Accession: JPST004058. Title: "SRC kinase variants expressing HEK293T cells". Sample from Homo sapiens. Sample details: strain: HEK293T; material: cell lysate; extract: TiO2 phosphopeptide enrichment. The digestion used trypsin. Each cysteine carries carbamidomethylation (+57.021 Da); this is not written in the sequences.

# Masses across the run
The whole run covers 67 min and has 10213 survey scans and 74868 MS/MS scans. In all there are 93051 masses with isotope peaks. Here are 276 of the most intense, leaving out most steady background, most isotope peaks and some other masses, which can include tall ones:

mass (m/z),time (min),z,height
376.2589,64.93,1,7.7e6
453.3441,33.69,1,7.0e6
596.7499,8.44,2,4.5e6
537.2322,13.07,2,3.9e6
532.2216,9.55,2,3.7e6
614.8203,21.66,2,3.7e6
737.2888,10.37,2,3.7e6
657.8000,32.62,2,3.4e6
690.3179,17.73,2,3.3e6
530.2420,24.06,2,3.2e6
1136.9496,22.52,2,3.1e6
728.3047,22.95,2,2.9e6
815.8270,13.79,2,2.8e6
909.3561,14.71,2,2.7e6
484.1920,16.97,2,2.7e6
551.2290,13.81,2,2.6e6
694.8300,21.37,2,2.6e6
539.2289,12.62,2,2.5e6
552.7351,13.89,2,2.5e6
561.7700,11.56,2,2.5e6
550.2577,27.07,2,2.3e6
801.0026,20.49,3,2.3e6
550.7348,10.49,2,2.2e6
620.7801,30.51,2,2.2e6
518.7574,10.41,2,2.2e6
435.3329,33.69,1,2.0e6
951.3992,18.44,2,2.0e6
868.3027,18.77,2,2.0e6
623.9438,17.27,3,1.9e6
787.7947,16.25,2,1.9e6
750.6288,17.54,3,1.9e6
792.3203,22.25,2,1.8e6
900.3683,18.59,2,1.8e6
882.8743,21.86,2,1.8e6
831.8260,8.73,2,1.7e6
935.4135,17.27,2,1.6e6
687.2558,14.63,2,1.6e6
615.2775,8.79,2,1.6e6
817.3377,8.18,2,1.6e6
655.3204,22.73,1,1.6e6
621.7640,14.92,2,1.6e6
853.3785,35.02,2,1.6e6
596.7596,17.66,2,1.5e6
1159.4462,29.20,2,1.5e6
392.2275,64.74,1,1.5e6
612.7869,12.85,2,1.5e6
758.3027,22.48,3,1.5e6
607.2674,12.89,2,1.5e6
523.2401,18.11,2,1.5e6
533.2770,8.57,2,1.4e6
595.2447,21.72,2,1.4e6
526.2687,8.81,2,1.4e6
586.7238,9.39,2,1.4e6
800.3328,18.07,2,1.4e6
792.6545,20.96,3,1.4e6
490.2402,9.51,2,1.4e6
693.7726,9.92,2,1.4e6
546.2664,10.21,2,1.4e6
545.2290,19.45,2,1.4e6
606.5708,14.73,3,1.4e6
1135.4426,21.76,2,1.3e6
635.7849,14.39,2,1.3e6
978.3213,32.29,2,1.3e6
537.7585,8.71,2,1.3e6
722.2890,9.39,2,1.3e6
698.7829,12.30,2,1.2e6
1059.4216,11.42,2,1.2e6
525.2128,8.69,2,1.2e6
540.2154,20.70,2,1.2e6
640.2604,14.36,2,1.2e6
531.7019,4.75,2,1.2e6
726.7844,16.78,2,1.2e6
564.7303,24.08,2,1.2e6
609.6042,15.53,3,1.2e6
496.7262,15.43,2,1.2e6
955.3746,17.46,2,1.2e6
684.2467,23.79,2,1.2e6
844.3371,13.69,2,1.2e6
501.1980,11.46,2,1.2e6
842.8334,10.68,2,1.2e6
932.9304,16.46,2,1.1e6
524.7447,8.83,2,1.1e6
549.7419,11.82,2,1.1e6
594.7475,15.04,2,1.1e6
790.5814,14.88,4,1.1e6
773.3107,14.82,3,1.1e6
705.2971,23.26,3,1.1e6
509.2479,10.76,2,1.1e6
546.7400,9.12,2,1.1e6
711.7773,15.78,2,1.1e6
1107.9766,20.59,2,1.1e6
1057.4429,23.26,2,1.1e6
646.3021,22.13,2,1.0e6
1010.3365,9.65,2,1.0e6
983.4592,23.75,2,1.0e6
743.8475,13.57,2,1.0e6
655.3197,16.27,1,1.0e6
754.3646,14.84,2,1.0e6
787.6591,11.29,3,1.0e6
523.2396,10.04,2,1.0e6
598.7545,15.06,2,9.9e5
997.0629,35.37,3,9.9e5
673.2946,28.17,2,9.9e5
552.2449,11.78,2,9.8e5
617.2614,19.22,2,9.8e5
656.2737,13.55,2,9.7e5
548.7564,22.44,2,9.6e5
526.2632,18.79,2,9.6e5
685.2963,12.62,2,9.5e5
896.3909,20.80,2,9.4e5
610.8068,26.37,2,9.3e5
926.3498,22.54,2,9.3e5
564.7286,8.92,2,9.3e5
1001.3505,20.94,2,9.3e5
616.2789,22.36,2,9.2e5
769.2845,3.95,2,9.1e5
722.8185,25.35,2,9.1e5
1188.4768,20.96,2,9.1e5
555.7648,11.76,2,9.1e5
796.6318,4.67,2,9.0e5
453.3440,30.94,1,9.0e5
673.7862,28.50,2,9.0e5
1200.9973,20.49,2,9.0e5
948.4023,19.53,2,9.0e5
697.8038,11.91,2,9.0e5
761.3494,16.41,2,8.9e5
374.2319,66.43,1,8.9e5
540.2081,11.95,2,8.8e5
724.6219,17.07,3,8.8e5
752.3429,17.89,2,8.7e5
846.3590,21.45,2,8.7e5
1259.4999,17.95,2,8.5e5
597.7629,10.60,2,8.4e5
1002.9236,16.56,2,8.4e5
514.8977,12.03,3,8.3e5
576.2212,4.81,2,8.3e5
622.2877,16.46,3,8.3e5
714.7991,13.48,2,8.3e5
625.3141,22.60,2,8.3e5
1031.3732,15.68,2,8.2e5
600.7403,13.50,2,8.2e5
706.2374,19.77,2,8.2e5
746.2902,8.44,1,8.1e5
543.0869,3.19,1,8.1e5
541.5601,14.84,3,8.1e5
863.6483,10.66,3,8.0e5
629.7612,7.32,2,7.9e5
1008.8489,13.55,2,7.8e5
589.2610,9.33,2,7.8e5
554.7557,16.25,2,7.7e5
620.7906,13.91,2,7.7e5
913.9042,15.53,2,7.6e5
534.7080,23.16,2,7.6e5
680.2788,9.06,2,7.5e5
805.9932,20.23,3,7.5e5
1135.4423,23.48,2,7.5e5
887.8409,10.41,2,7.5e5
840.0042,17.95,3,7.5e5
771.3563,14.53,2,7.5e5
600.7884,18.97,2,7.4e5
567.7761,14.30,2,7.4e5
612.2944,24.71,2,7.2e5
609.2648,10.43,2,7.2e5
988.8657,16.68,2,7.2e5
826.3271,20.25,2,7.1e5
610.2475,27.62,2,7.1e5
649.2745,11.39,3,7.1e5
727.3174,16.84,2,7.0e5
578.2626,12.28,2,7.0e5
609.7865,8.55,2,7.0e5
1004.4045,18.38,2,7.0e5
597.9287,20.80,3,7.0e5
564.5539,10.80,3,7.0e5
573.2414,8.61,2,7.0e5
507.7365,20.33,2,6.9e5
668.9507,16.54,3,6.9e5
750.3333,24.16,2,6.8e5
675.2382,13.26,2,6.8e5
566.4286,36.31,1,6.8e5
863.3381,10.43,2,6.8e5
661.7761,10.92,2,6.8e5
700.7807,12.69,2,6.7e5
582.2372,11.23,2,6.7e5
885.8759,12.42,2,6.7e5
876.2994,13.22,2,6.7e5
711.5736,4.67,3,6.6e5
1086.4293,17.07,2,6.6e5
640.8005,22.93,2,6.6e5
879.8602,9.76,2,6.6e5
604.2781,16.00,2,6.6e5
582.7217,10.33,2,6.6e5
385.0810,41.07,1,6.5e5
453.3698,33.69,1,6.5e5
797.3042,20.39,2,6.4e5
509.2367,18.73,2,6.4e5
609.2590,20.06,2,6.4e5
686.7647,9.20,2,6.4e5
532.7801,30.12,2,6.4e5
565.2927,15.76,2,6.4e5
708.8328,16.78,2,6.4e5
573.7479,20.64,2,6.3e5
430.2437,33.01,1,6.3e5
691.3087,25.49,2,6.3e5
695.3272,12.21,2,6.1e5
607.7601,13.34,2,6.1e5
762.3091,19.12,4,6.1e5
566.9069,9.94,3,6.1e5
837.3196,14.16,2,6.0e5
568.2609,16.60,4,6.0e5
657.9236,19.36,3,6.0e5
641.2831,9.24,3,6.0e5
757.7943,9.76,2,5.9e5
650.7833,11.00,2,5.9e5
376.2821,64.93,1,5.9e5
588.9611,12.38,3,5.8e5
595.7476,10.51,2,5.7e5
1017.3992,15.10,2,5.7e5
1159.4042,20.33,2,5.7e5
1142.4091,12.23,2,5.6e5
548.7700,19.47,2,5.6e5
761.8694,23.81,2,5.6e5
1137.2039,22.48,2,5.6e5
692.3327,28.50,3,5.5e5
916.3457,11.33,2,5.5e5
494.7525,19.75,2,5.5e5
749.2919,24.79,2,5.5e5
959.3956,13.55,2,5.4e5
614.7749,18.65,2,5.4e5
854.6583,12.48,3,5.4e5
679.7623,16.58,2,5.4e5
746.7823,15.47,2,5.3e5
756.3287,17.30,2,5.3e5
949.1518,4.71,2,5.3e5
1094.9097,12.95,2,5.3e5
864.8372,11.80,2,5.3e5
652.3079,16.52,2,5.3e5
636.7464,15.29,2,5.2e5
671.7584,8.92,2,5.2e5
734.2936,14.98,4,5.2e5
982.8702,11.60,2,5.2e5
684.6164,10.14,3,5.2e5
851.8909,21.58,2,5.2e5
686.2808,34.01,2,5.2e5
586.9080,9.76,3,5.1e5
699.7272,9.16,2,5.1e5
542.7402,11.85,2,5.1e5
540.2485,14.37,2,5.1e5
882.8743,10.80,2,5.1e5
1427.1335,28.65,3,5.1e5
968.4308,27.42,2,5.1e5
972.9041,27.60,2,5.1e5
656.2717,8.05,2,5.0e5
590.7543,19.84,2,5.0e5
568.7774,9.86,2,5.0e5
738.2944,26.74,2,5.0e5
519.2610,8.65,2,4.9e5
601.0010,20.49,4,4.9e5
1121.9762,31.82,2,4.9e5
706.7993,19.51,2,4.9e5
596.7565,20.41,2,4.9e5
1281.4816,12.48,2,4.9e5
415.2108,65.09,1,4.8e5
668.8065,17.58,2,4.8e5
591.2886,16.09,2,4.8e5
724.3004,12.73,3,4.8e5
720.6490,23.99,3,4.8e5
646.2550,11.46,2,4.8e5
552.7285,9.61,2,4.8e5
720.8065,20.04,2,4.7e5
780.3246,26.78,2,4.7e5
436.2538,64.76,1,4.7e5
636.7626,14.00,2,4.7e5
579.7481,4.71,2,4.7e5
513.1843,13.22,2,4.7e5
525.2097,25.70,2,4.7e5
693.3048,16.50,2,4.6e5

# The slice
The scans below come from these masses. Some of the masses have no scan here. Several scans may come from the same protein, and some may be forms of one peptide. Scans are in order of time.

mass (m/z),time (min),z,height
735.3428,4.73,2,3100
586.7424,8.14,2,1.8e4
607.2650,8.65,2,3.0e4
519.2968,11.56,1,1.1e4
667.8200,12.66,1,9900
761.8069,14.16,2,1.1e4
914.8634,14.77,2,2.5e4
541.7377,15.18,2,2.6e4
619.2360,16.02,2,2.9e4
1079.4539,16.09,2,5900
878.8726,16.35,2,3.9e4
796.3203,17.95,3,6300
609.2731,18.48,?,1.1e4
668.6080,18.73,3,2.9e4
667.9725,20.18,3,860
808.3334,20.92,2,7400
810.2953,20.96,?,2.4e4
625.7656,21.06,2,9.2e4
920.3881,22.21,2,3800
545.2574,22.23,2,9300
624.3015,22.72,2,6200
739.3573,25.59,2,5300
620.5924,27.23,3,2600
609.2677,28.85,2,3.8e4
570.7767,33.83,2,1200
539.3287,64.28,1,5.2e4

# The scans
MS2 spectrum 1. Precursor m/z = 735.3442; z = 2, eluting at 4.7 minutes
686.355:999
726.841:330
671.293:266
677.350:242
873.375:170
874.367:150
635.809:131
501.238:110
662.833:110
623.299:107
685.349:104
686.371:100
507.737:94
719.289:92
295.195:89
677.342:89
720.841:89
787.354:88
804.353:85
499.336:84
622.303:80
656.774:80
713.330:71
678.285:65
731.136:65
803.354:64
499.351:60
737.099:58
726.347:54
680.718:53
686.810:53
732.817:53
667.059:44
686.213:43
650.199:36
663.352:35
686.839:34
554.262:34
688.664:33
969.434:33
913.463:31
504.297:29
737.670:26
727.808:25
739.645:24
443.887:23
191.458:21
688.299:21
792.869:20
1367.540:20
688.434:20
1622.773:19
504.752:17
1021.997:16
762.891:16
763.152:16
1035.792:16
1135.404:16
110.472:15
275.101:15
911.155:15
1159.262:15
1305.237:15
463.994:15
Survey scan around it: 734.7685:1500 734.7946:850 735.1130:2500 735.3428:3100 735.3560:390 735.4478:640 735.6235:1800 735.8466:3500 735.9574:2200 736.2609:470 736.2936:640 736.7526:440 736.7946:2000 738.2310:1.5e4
Top hit: RNTEESSS(+79.97)PVRK
Reliability: 0.85
Labelled peaks: precursor-H3PO4²⁺ at 686.355, precursor-NH3²⁺ at 726.841, b8-H3PO4 at 873.375, b4 at 501.238, b7 at 804.353, y4 at 499.336, precursor-H2O²⁺ at 726.347, y8 at 969.434

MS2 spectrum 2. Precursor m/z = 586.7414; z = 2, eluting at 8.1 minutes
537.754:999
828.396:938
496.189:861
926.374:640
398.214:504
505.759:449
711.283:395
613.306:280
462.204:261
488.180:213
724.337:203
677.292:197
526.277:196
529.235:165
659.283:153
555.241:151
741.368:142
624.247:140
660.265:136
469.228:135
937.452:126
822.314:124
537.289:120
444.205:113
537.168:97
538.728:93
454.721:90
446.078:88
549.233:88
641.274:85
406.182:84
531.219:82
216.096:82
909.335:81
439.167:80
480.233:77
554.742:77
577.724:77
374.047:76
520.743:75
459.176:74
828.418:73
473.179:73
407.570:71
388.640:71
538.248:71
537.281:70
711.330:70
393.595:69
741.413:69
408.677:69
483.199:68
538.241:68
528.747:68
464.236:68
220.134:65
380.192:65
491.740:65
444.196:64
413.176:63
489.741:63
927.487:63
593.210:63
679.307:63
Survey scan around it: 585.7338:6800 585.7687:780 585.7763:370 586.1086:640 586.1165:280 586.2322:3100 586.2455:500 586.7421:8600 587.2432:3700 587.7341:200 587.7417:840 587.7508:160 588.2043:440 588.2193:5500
Top hit: M(+15.99)VSQSQPGS(+79.97)R
Reliability: 0.99
Labelled peaks: precursor-H3PO4²⁺ at 537.754, y8-H3PO4 at 828.396, y4 at 496.189, y8 at 926.374, y4-H3PO4 at 398.214, y6 at 711.283, y6-H3PO4 at 613.306, b4 at 462.204, b6 at 677.292, y5-H3PO4 at 526.277, b6-H2O at 659.283, y7-H3PO4 at 741.368, y5 at 624.247, b6-NH3 at 660.265, y7-NH3 at 822.314, b5 at 549.233, b5-H2O at 531.219, int. SQ at 216.096, y8-NH3 at 909.335, precursor-CH4SO²⁺ at 554.742, y9-H3PO4²⁺ at 464.236, b4-H2O at 444.196

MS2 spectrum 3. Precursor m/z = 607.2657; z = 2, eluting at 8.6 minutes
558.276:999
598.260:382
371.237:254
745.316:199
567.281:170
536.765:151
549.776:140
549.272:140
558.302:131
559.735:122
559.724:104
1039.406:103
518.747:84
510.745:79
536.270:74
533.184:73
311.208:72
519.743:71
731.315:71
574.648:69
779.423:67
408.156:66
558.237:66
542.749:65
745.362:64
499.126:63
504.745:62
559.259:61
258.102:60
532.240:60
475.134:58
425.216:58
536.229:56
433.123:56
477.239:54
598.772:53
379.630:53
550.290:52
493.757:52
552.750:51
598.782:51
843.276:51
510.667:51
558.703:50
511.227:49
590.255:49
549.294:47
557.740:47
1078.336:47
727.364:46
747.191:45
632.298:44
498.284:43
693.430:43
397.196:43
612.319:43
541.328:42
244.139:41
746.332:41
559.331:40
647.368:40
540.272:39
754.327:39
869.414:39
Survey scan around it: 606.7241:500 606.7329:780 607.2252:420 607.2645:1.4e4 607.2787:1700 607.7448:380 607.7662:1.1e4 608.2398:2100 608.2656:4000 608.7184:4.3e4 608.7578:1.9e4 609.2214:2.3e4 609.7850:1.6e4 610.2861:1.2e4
Top hit: ESSRDTS(+79.97)PVR
Reliability: 0.70
Next best: ESS(+79.97)RDTSPVR, probability 0.10; ESSRDT(+79.97)SPVR, probability 0.05; ES(+79.97)SRDTSPVR, probability 0.05
Labelled peaks, assuming the first: precursor-H3PO4²⁺ at 558.276, precursor-H2O²⁺ at 598.260, y3 at 371.237, b7-H3PO4 at 745.316, b9 at 1039.406, y9²⁺ at 542.749, y9-H3PO4²⁺ at 493.757, b7 at 843.276, y6 at 754.327

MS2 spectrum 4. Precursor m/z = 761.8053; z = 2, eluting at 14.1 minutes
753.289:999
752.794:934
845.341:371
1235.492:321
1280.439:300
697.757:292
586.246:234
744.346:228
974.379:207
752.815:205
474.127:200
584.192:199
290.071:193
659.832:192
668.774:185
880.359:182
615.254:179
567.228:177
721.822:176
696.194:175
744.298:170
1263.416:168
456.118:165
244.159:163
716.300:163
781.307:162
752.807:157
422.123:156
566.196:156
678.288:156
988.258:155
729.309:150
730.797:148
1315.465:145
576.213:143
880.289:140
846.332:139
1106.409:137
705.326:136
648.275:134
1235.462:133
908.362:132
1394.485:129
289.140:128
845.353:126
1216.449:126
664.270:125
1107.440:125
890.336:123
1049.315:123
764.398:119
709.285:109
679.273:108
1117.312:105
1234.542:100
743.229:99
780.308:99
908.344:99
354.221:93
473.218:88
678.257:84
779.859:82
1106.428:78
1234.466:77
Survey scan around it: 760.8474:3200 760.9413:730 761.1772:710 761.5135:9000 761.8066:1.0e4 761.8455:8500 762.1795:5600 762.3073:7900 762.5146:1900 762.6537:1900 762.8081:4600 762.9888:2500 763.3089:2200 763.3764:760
Top hit: KCEMETEY(+79.97)QPK
Reliability: 0.99
Labelled peaks: precursor-NH3²⁺ at 753.289, precursor-H2O²⁺ at 752.794, y6 at 845.341, y10²⁺ at 697.757, y7 at 974.379, int. TEY(+79.97) at 474.127, y4 at 615.254, y5 at 744.298, int. TEY(+79.97)-H2O at 456.118, y10 at 1394.485, y9-H2O at 1216.449, b7-H2O at 890.336, b7 at 908.344, b5 at 678.257, y9 at 1234.466

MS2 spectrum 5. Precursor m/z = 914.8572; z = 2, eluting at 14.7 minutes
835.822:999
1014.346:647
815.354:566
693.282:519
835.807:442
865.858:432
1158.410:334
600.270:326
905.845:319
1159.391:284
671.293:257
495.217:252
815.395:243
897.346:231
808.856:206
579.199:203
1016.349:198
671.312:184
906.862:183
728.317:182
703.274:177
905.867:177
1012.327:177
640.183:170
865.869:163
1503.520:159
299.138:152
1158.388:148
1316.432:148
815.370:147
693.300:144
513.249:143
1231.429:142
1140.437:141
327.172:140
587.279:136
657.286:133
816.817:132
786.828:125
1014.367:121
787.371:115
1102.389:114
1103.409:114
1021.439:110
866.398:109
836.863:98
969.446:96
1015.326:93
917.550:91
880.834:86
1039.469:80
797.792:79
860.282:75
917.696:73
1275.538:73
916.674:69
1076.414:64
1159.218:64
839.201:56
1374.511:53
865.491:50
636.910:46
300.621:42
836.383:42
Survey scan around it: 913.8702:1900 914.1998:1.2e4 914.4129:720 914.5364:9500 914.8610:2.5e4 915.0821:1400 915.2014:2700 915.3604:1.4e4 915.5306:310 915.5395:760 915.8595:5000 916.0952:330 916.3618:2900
Top hit: ASPAEGSAGSPGS(+79.97)PTCCR
Reliability: 0.99
Labelled peaks: y16²⁺ at 835.822, y8 at 1014.346, b10 at 815.354, y5 at 693.282, y10 at 1158.410, b7 at 600.270, precursor-H2O²⁺ at 905.845, b8 at 671.293, b6-H2O at 495.217, y4-NH3 at 579.199, b9 at 728.317, precursor-H3PO4²⁺ at 865.869, int. GSPG at 299.138, b4 at 327.172, y16-H3PO4²⁺ at 786.828, b12 at 969.446, y6 at 860.282, y13-H3PO4 at 1275.538

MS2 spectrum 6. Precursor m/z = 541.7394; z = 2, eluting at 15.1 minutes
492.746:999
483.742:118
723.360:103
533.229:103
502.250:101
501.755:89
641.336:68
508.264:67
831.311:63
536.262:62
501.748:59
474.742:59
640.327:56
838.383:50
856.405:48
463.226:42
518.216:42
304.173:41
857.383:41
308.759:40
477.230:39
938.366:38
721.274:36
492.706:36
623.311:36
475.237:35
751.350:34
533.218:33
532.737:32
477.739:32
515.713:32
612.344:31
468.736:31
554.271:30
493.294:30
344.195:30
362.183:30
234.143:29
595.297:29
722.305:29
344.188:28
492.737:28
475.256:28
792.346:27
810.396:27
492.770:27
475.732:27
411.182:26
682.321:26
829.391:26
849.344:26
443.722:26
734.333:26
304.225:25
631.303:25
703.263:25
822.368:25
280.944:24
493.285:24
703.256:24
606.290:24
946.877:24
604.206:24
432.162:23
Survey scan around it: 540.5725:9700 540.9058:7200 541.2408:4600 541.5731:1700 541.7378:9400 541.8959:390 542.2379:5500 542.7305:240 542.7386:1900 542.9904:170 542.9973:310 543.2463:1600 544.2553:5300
Top hit: RFSYS(+79.97)QSK
Reliability: 0.65
Next best: RFS(+79.97)YSQSK, probability 0.30
Labelled peaks, assuming the first: precursor-H3PO4²⁺ at 492.746, precursor-NH3²⁺ at 533.229, b6-H2O at 831.311, b4-H2O at 536.262, b7-H3PO4 at 838.383, b2 at 304.173, b5 at 721.274, b6-H3PO4 at 751.350, precursor-H2O²⁺ at 532.737, b4 at 554.271, y3-H2O at 344.195, y2 at 234.143, b6 at 849.344, b5-H2O at 703.263

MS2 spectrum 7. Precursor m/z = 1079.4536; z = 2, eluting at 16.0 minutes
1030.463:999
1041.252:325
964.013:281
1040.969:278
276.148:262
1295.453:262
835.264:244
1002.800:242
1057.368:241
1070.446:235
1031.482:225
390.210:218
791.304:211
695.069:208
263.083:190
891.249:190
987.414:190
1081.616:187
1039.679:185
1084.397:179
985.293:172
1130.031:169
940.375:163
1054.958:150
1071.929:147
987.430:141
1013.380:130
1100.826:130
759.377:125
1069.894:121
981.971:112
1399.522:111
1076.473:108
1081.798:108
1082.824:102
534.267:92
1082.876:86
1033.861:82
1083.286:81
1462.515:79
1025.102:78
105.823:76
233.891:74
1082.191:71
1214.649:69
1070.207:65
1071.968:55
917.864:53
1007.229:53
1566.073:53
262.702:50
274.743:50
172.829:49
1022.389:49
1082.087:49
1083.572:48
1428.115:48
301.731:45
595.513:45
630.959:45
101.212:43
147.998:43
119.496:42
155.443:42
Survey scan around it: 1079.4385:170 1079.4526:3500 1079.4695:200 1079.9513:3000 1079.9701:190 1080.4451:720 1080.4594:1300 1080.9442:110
Top hit: S(+79.97)PPREGSQGELT(+79.97)PANSQSR
Reliability: 0.40
Next best: SPPREGS(+79.97)QGELT(+79.97)PANSQSR, probability 0.10; S(+79.97)PPREGS(+79.97)QGELTPANSQSR, probability 0.05
Labelled peaks, assuming the first: precursor-H3PO4²⁺ at 1030.463, precursor-H2O²⁺ at 1070.446, y3 at 390.210, b7 at 791.304, y8 at 940.375, y18-NH3²⁺ at 987.430, y7 at 759.377, b12 at 1399.522

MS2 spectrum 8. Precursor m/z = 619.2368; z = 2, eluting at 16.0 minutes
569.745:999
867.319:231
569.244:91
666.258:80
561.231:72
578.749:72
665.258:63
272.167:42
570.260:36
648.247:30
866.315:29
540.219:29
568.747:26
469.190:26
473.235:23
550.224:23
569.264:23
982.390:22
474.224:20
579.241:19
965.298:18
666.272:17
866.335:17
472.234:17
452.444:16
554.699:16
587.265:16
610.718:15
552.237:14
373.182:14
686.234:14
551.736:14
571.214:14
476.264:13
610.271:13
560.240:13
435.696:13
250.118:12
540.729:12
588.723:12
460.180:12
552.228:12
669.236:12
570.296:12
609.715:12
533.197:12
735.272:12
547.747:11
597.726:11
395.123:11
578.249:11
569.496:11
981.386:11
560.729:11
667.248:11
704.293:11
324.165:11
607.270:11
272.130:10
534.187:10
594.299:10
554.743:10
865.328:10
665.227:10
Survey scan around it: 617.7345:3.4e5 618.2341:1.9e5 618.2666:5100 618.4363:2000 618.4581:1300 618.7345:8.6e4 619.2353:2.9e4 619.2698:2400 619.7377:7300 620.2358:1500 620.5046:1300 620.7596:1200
Top hit: S(+79.97)DRETGAS(+79.97)VR
Reliability: 0.30
Labelled peaks: y5 at 569.244, b8-H3PO4 at 866.315, precursor-NH3²⁺ at 610.718, y5-NH3 at 552.228, b5 at 669.236

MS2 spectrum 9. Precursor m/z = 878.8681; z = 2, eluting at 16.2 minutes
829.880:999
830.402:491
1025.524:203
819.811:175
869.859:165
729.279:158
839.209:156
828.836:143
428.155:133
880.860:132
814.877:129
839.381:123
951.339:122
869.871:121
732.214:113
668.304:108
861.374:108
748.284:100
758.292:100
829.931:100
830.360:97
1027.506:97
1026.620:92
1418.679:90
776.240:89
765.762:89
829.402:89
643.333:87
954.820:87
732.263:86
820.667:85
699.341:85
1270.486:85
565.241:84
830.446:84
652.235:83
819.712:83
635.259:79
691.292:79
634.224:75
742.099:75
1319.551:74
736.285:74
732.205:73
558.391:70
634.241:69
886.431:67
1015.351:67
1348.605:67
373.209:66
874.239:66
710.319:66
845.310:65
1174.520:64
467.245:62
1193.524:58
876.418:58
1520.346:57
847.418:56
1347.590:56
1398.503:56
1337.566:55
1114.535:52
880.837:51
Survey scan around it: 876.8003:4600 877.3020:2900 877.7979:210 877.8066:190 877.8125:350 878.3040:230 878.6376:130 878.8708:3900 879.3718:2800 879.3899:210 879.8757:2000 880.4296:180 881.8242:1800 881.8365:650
Top hit: SRS(+79.97)PGS(+79.97)PVGEGTGSPPK
Reliability: 0.55
Next best: S(+79.97)RSPGS(+79.97)PVGEGTGSPPK, probability 0.25; S(+79.97)RS(+79.97)PGSPVGEGTGSPPK, probability 0.10
Labelled peaks, assuming the first: precursor-H3PO4²⁺ at 829.880, y11 at 1025.524, precursor-H2O²⁺ at 869.859, b6 at 732.214, b15-H2O²⁺ at 748.284, b8-H3PO4 at 830.360, y9 at 829.402, y7 at 643.333, b6-H3PO4 at 634.241, y12-H2O at 1174.520, b5-H3PO4 at 467.245, b14-H2O at 1398.503

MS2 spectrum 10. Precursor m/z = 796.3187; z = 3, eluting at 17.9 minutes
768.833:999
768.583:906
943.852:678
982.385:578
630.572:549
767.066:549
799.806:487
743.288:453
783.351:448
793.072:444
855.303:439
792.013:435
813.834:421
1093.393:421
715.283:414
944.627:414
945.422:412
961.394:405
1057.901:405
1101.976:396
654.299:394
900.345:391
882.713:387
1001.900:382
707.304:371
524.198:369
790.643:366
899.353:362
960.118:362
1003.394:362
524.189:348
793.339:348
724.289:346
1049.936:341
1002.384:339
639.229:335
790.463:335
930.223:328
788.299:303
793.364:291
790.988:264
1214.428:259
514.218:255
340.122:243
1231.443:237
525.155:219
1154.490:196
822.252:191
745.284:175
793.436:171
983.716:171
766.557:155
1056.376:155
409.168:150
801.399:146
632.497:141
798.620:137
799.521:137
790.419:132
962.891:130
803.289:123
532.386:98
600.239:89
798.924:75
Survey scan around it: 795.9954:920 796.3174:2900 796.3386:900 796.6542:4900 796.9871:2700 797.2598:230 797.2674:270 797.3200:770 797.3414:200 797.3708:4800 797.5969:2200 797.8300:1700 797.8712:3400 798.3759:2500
Top hit: GSQIDSHSSNSNY(+79.97)HDSWETR
Reliability: 0.90
Labelled peaks: y15²⁺ at 943.852, b15²⁺ at 855.303, y17²⁺ at 1057.901, b7-H2O at 707.304, y6 at 793.339, b18²⁺ at 1056.376

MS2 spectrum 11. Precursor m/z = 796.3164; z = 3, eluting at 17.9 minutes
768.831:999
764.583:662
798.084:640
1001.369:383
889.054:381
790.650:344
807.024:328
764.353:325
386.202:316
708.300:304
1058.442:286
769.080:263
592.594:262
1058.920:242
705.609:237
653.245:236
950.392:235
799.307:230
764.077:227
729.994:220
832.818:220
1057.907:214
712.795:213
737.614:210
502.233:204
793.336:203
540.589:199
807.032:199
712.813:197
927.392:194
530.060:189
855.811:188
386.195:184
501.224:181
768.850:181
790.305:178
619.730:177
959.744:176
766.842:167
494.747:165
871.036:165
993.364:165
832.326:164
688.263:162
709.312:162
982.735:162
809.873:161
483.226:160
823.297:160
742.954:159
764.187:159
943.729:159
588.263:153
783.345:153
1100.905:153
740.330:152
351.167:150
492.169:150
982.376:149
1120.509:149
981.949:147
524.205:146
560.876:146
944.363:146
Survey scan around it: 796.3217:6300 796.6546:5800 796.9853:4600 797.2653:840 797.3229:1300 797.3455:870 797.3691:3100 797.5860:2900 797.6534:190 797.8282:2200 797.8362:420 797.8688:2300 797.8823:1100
Top hit: GSQIDSHSSNSNY(+79.97)HDSWETR
Reliability: 0.80
Labelled peaks: y16²⁺ at 1001.369, precursor-NH3³⁺ at 790.650, b4 at 386.202, b7-NH3 at 708.300, y17³⁺ at 705.609, y17²⁺ at 1057.907, y6 at 793.336, b5 at 501.224, precursor-H2O³⁺ at 790.305, b5-H2O at 483.226, y13-NH3²⁺ at 823.297, b6 at 588.263

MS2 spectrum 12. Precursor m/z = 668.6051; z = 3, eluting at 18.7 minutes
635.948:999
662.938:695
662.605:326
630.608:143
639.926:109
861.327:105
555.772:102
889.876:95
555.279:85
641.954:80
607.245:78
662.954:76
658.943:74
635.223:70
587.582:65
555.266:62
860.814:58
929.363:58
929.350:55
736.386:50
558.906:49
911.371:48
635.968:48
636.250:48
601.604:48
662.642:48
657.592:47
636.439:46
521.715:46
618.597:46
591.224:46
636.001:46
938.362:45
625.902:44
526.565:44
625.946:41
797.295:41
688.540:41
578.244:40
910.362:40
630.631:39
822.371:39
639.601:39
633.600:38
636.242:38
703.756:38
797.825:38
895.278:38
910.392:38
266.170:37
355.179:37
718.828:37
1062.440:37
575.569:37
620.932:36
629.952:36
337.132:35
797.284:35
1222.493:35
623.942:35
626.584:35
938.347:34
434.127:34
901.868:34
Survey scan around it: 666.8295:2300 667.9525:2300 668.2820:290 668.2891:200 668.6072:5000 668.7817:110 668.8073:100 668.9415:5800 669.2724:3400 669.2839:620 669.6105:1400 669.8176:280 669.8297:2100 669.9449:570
Top hit: SPY(+79.97)GSRS(+79.97)PFEHSVEHK
Reliability: 0.30
Next best: S(+79.97)PYGSRS(+79.97)PFEHSVEHK, probability 0.20; S(+79.97)PY(+79.97)GSRSPFEHSVEHK, probability 0.15; SPY(+79.97)GS(+79.97)RSPFEHSVEHK, probability 0.10
Labelled peaks, assuming the first: precursor-H3PO4³⁺ at 635.948, precursor-NH3³⁺ at 662.938, precursor-H2O³⁺ at 662.605, y14³⁺ at 607.245, y9²⁺ at 555.266, b14²⁺ at 860.814, b15²⁺ at 929.350, y6 at 736.386, b7-H3PO4 at 797.295, y14²⁺ at 910.362, b7 at 895.278, y14-NH3²⁺ at 901.868

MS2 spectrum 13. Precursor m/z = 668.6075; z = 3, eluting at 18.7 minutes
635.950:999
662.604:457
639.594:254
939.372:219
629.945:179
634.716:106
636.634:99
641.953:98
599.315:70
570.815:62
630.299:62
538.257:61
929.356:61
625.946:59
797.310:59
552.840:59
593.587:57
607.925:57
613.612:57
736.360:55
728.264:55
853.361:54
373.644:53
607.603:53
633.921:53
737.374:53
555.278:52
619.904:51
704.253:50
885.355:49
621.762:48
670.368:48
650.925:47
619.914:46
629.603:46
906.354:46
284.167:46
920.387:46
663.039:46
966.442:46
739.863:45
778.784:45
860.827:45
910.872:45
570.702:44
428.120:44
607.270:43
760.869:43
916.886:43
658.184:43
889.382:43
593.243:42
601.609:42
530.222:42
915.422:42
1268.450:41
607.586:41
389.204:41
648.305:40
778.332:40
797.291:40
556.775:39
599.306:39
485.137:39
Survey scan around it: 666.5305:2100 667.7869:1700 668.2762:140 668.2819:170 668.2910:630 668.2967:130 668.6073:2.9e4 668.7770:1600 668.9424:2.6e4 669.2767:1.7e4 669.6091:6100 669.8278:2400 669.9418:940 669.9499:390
Top hit: S(+79.97)PYGSRS(+79.97)PFEHSVEHK
Reliability: 0.75
Next best: SPY(+79.97)GSRS(+79.97)PFEHSVEHK, probability 0.15
Labelled peaks, assuming the first: precursor-H3PO4³⁺ at 635.950, precursor-H2O³⁺ at 662.604, b10²⁺ at 634.716, y5 at 599.315, b6-H3PO4 at 630.299, b15²⁺ at 929.356, y6 at 736.360, b6 at 728.264, y9²⁺ at 555.278, y2 at 284.167, y13-H3PO4²⁺ at 739.863, b14²⁺ at 860.827, b3 at 428.120, b10 at 1268.450, b7-H3PO4 at 797.291, b4 at 485.137

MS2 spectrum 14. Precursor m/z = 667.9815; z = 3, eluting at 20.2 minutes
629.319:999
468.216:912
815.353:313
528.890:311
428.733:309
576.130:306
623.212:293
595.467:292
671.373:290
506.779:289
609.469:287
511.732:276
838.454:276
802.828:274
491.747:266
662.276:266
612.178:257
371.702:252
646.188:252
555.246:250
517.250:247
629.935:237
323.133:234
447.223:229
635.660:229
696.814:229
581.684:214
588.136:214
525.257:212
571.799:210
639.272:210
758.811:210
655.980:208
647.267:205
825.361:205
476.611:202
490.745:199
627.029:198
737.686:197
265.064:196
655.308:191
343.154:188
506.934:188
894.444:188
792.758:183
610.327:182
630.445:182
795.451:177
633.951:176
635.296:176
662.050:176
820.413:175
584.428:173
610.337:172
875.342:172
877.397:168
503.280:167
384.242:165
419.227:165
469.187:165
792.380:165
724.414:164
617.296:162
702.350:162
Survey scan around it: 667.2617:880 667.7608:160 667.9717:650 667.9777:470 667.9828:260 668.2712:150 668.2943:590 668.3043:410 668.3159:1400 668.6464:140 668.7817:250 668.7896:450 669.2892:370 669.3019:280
Top hit: VRQPEGPESSPS(+79.97)PAGAVEK
Reliability: 0.80
Next best: VRQPEGPESS(+79.97)PSPAGAVEK, probability 0.05
Labelled peaks, assuming the first: y9²⁺ at 468.216, y7 at 671.373, y10²⁺ at 511.732, y11²⁺ at 555.246, b8²⁺ at 447.223, y14²⁺ at 696.814, b10-H2O²⁺ at 525.257, b9²⁺ at 490.745, b5 at 610.327, y5 at 503.280, b3 at 384.242, y9-H3PO4²⁺ at 419.227, b12-H3PO4²⁺ at 617.296

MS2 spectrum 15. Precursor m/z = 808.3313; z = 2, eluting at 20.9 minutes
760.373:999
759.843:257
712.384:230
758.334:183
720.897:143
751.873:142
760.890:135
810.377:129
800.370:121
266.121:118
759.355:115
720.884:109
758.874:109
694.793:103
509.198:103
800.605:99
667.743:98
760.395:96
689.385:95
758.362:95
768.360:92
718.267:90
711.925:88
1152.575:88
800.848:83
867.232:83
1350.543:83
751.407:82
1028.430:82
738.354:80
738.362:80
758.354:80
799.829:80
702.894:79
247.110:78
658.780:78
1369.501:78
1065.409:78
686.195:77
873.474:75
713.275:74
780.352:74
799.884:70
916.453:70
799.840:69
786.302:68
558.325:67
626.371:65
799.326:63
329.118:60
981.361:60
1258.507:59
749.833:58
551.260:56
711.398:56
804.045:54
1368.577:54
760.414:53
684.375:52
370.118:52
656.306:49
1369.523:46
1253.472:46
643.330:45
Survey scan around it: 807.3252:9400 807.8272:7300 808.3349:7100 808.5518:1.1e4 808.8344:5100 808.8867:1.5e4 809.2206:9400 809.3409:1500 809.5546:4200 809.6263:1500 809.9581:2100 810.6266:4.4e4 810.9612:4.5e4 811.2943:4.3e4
Top hit: HQGDLSSGY(+79.97)LDDTK
Reliability: 0.50
Next best: HQGDLS(+79.97)SGYLDDTK, probability 0.05
Labelled peaks, assuming the first: b2 at 266.121, precursor-H3PO4²⁺ at 759.355, y12 at 1350.543, precursor-NH3²⁺ at 799.829, y9 at 1065.409, precursor-H2O²⁺ at 799.326, b5 at 551.260, b11 at 1253.472

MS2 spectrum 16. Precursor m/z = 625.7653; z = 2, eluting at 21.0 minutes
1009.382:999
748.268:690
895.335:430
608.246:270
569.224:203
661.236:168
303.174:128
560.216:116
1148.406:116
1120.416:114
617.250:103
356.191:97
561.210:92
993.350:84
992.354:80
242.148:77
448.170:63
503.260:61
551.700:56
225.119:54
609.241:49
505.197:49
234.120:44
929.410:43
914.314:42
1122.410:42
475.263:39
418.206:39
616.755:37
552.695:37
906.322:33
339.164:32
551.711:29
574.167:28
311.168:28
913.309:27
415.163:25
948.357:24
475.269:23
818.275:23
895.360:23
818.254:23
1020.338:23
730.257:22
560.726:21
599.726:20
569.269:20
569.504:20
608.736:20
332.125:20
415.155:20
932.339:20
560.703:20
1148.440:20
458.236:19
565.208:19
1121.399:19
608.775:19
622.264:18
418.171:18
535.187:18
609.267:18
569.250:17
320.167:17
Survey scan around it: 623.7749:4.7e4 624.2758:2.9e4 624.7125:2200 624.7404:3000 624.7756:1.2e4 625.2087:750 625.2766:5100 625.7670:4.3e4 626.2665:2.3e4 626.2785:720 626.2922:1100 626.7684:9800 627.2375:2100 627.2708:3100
Top hit: LQNFSY(+79.97)DQR
Reliability: 0.99
Labelled peaks: y7 at 1009.382, y5 at 748.268, y6 at 895.335, y8²⁺ at 569.224, y4 at 661.236, y2 at 303.174, y8-H2O²⁺ at 560.216, y8-NH3 at 1120.416, precursor-NH3²⁺ at 617.250, b3 at 356.191, y7-NH3 iso1 at 993.350, y7-NH3 at 992.354, b2 at 242.148, y6²⁺ at 448.170, b4 at 503.260, y7²⁺ at 505.197, y3 at 418.206, precursor-H2O²⁺ at 616.755, b3-NH3 at 339.164, b7 at 948.357, a4 at 475.269, y5-H2O at 730.257, y8-NH3²⁺ at 560.703

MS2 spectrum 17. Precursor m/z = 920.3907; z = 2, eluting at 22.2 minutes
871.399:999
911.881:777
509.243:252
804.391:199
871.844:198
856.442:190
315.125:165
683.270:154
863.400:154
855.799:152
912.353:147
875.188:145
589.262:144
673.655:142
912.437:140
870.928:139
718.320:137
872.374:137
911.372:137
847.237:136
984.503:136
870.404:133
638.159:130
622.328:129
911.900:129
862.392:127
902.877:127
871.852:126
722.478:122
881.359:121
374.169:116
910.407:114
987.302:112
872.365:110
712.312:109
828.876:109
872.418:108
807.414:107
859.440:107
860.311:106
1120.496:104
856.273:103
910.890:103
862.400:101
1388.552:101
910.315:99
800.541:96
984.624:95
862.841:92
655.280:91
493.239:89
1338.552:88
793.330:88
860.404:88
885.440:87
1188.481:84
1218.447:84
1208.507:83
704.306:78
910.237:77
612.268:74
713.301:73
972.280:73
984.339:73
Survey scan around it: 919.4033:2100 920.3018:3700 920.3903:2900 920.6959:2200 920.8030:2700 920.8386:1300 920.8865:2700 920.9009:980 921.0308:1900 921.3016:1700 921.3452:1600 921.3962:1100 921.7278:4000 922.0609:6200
Top hit: NSATS(+79.97)ADEQPHIGNYR
Reliability: 0.70
Next best: NS(+79.97)ATSADEQPHIGNYR, probability 0.10; NSAT(+79.97)SADEQPHIGNYR, probability 0.05
Labelled peaks, assuming the first: precursor-H3PO4²⁺ at 871.399, precursor-NH3²⁺ at 911.881, y4 at 509.243, y7 at 856.442, precursor-H2O²⁺ at 911.372, y8 at 984.503, y5 at 622.328, b4 at 374.169, b8 at 856.273, b13 at 1388.552, b11 at 1218.447, b9 at 984.339

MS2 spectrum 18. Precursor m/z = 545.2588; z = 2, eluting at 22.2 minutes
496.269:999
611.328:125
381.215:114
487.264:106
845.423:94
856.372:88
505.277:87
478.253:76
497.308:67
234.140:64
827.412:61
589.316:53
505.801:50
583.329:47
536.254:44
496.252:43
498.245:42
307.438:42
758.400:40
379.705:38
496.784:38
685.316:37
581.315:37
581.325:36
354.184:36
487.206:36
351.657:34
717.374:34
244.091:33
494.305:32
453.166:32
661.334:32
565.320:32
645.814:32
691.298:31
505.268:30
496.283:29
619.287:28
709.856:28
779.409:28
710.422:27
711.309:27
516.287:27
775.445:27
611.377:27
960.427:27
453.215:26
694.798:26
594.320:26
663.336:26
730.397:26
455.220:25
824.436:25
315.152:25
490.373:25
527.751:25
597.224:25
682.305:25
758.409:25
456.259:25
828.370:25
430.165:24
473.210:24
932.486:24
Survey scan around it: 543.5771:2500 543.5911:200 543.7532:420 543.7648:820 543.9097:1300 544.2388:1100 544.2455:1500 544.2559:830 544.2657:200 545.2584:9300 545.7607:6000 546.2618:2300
Top hit: RGAS(+79.97)GSIFSK
Reliability: 0.95
Labelled peaks: precursor-H3PO4²⁺ at 496.269, b7-H3PO4 at 611.328, y3 at 381.215, b9-H3PO4 at 845.423, b8 at 856.372, y2 at 234.140, precursor-H2O²⁺ at 536.254, b6-H3PO4 at 498.245, b8-H3PO4 at 758.400, b8-H3PO4²⁺ at 379.705, y5 at 581.325, b4-H3PO4 at 354.184, y4 at 494.305, b7-H2O at 691.298

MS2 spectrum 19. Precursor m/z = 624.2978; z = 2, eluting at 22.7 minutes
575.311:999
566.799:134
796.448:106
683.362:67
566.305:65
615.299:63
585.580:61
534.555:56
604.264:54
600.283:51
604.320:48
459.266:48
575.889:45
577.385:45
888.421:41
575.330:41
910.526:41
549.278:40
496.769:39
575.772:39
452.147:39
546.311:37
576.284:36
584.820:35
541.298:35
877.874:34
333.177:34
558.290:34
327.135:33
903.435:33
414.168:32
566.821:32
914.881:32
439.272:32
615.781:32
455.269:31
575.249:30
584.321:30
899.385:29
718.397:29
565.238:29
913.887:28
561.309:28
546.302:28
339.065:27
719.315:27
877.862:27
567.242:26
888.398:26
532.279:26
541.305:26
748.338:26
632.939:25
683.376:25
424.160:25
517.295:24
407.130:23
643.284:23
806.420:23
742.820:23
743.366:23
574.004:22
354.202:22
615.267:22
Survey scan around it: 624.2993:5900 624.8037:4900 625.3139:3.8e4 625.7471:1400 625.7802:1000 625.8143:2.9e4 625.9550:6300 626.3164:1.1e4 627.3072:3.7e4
Top hit: S(+79.97)NGLIHSANVR
Reliability: 0.99
Labelled peaks: precursor-H3PO4²⁺ at 575.311, y7 at 796.448, y6 at 683.362, precursor-H2O²⁺ at 615.299, b6-H3PO4 at 604.320, y4 at 459.266, b4 at 452.147, y6-H2O²⁺ at 333.177, precursor-NH3²⁺ at 615.781, y8²⁺ at 455.269, b5 at 565.238, y5 at 546.302, b3 at 339.065, y10-NH3²⁺ at 532.279, a4 at 424.160

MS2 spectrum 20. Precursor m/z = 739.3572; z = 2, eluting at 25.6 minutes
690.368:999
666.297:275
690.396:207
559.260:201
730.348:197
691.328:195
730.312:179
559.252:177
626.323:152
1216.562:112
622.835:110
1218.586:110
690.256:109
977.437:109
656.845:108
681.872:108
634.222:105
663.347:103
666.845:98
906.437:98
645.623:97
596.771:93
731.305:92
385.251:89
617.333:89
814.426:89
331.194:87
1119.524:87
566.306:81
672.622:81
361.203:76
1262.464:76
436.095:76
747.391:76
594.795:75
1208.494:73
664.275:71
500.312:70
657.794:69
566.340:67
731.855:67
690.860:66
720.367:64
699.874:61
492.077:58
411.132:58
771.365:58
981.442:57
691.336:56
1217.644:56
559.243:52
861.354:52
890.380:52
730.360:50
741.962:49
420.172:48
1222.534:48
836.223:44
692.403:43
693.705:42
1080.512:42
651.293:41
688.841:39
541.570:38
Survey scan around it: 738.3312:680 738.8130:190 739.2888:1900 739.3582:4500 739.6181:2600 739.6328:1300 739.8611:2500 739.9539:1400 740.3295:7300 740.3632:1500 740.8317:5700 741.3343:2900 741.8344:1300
Top hit: PGSRVS(+79.97)PENLVDK
Reliability: 0.70
Next best: PGS(+79.97)RVSPENLVDK, probability 0.25
Labelled peaks, assuming the first: precursor-H3PO4²⁺ at 690.368, b12²⁺ at 666.297, precursor-H2O²⁺ at 730.348, b10²⁺ at 559.252, b11 at 1216.562, y10-H2O at 1218.586, b7-H3PO4 at 663.347, b9-H3PO4 at 906.437, y7 at 814.426, b6-H3PO4 at 566.306, y3 at 361.203, b6 at 664.275, b12-NH3²⁺ at 657.794, y8 at 981.442, b8 at 890.380, y9 at 1080.512

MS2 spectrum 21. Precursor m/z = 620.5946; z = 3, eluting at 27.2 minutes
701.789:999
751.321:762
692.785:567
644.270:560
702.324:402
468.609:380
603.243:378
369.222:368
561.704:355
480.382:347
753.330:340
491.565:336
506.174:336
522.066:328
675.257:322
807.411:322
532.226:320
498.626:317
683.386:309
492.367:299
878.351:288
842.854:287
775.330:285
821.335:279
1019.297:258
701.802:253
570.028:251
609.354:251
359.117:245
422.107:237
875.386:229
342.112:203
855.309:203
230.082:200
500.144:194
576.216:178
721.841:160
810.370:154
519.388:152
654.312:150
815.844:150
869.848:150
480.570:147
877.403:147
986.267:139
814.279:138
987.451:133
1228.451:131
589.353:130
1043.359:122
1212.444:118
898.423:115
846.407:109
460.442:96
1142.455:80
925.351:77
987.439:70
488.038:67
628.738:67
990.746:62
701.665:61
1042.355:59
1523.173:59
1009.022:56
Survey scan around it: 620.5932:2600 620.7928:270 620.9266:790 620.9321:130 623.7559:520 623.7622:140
Top hit: DNEVDGQDY(+79.97)HFVVSR
Reliability: 0.75
Next best: DNEVDGQDYHFVVS(+79.97)R, probability 0.15
Labelled peaks, assuming the first: y11²⁺ at 701.789, y12²⁺ at 751.321, y11-H2O²⁺ at 692.785, y10²⁺ at 644.270, b3 at 359.117, b8-H2O at 855.309, y13²⁺ at 815.844, y7 at 987.439

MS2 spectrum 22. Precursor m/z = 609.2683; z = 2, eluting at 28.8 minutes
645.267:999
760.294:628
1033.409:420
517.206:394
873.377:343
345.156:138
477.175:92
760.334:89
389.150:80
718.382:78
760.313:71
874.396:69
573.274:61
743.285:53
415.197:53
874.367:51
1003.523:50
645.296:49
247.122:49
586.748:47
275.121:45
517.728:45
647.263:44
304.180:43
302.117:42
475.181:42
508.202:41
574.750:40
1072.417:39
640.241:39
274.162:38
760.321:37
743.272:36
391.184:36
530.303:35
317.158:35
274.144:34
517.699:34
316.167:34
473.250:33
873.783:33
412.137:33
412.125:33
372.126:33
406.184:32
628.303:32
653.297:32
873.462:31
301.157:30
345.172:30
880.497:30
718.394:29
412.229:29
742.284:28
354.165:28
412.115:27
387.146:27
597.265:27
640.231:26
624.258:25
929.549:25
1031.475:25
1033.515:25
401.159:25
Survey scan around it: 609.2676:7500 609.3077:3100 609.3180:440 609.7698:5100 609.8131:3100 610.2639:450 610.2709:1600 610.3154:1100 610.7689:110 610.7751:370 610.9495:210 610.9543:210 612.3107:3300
Top hit: AICIDPAY(+79.97)SK
Reliability: 0.99
Labelled peaks: y5 at 645.267, y6 at 760.294, y8 at 1033.409, y8²⁺ at 517.206, y7 at 873.377, b3 at 345.156, y3 at 477.175, int. CID at 389.150, b5 at 573.274, y8-H2O²⁺ at 508.202, y6-NH3 at 743.272, int. PAY(+79.97) at 412.125, y6-H2O at 742.284

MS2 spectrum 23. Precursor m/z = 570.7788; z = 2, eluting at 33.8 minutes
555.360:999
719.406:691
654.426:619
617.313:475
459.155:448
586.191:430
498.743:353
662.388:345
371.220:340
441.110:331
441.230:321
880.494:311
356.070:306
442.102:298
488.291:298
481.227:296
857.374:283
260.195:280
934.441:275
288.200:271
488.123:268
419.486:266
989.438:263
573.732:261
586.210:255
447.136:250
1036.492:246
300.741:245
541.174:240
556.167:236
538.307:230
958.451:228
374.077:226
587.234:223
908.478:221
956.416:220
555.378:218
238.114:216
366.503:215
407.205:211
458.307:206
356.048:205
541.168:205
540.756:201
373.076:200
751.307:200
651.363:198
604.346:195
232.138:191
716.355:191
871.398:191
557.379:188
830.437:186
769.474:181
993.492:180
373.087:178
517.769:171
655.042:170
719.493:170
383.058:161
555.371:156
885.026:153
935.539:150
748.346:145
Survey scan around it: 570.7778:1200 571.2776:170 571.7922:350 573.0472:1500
Top hit: Y(+79.97)ENVPLIGR
Reliability: 0.99
Labelled peaks: y5 at 555.360, y6 at 654.426, b4 at 586.191, y8-NH3 at 880.494, y4 at 458.307, b2 at 373.076, y2 at 232.138

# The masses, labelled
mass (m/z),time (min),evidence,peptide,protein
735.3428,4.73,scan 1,RNTEESSS(+79.97)PVRK,ZC3H13
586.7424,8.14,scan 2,M(+15.99)VSQSQPGS(+79.97)R,CLASP2
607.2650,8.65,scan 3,ESSRDTS(+79.97)PVR (site uncertain),CLASP2
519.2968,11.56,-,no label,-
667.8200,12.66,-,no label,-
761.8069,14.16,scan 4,KCEMETEY(+79.97)QPK,PABIR1
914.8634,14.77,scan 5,ASPAEGSAGSPGS(+79.97)PTCCR,KLRG2
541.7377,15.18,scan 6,RFSYS(+79.97)QSK (site uncertain),SRSF12
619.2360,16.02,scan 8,S(+79.97)DRETGAS(+79.97)VR (only a guess),"NVL, if the peptide is right"
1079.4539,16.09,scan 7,S(+79.97)PPREGSQGELT(+79.97)PANSQSR (only a guess),"GPS1, if the peptide is right"
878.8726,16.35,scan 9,SRS(+79.97)PGS(+79.97)PVGEGTGSPPK (site uncertain),ADD1
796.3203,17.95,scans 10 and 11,GSQIDSHSSNSNY(+79.97)HDSWETR,ZC3H13
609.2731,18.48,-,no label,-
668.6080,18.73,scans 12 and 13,S(+79.97)PYGSRS(+79.97)PFEHSVEHK (site uncertain),CHD1
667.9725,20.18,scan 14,VRQPEGPESSPS(+79.97)PAGAVEK (site uncertain),KLRG2
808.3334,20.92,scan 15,HQGDLSSGY(+79.97)LDDTK (uncertain),"TRAFD1, if the peptide is right"
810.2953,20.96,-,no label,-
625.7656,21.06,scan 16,LQNFSY(+79.97)DQR,RBM12
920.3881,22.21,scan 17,NSATS(+79.97)ADEQPHIGNYR (site uncertain),MARK2
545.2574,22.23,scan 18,RGAS(+79.97)GSIFSK,MARK2
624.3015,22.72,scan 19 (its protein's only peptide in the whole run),S(+79.97)NGLIHSANVR,KIF2C (rests on one peptide)
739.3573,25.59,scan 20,PGSRVS(+79.97)PENLVDK (site uncertain),NCOR1
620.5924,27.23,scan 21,DNEVDGQDY(+79.97)HFVVSR (site uncertain),DLG3
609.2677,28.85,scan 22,AICIDPAY(+79.97)SK,SGTA
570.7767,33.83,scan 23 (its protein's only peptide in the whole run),Y(+79.97)ENVPLIGR,TTYH2 (rests on one peptide)
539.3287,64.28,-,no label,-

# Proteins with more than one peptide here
- Scans 1 and 10: 2 peptides of Zinc finger CCCH domain-containing protein 13 (ZC3H13, Q5T200). These scans cover residues 103-114 and 580-599 of its 1668 residues. Scan 11 may belong here too.
- Scans 2 and 3: 2 peptides of CLIP-associating protein 2 (CLASP2, O75122). These scans cover residues 451-460 and 535-544 of its 1294 residues.
- Scans 5 and 14: 2 peptides of Killer cell lectin-like receptor subfamily G member 2 (KLRG2, A4D1S0). These scans cover residues 38-56 and 203-220 of its 409 residues.
- Scans 17 and 18: 2 peptides of Serine/threonine-protein kinase MARK2 (MARK2, Q7KZI7). These scans cover residues 39-54 and 628-637 of its 788 residues.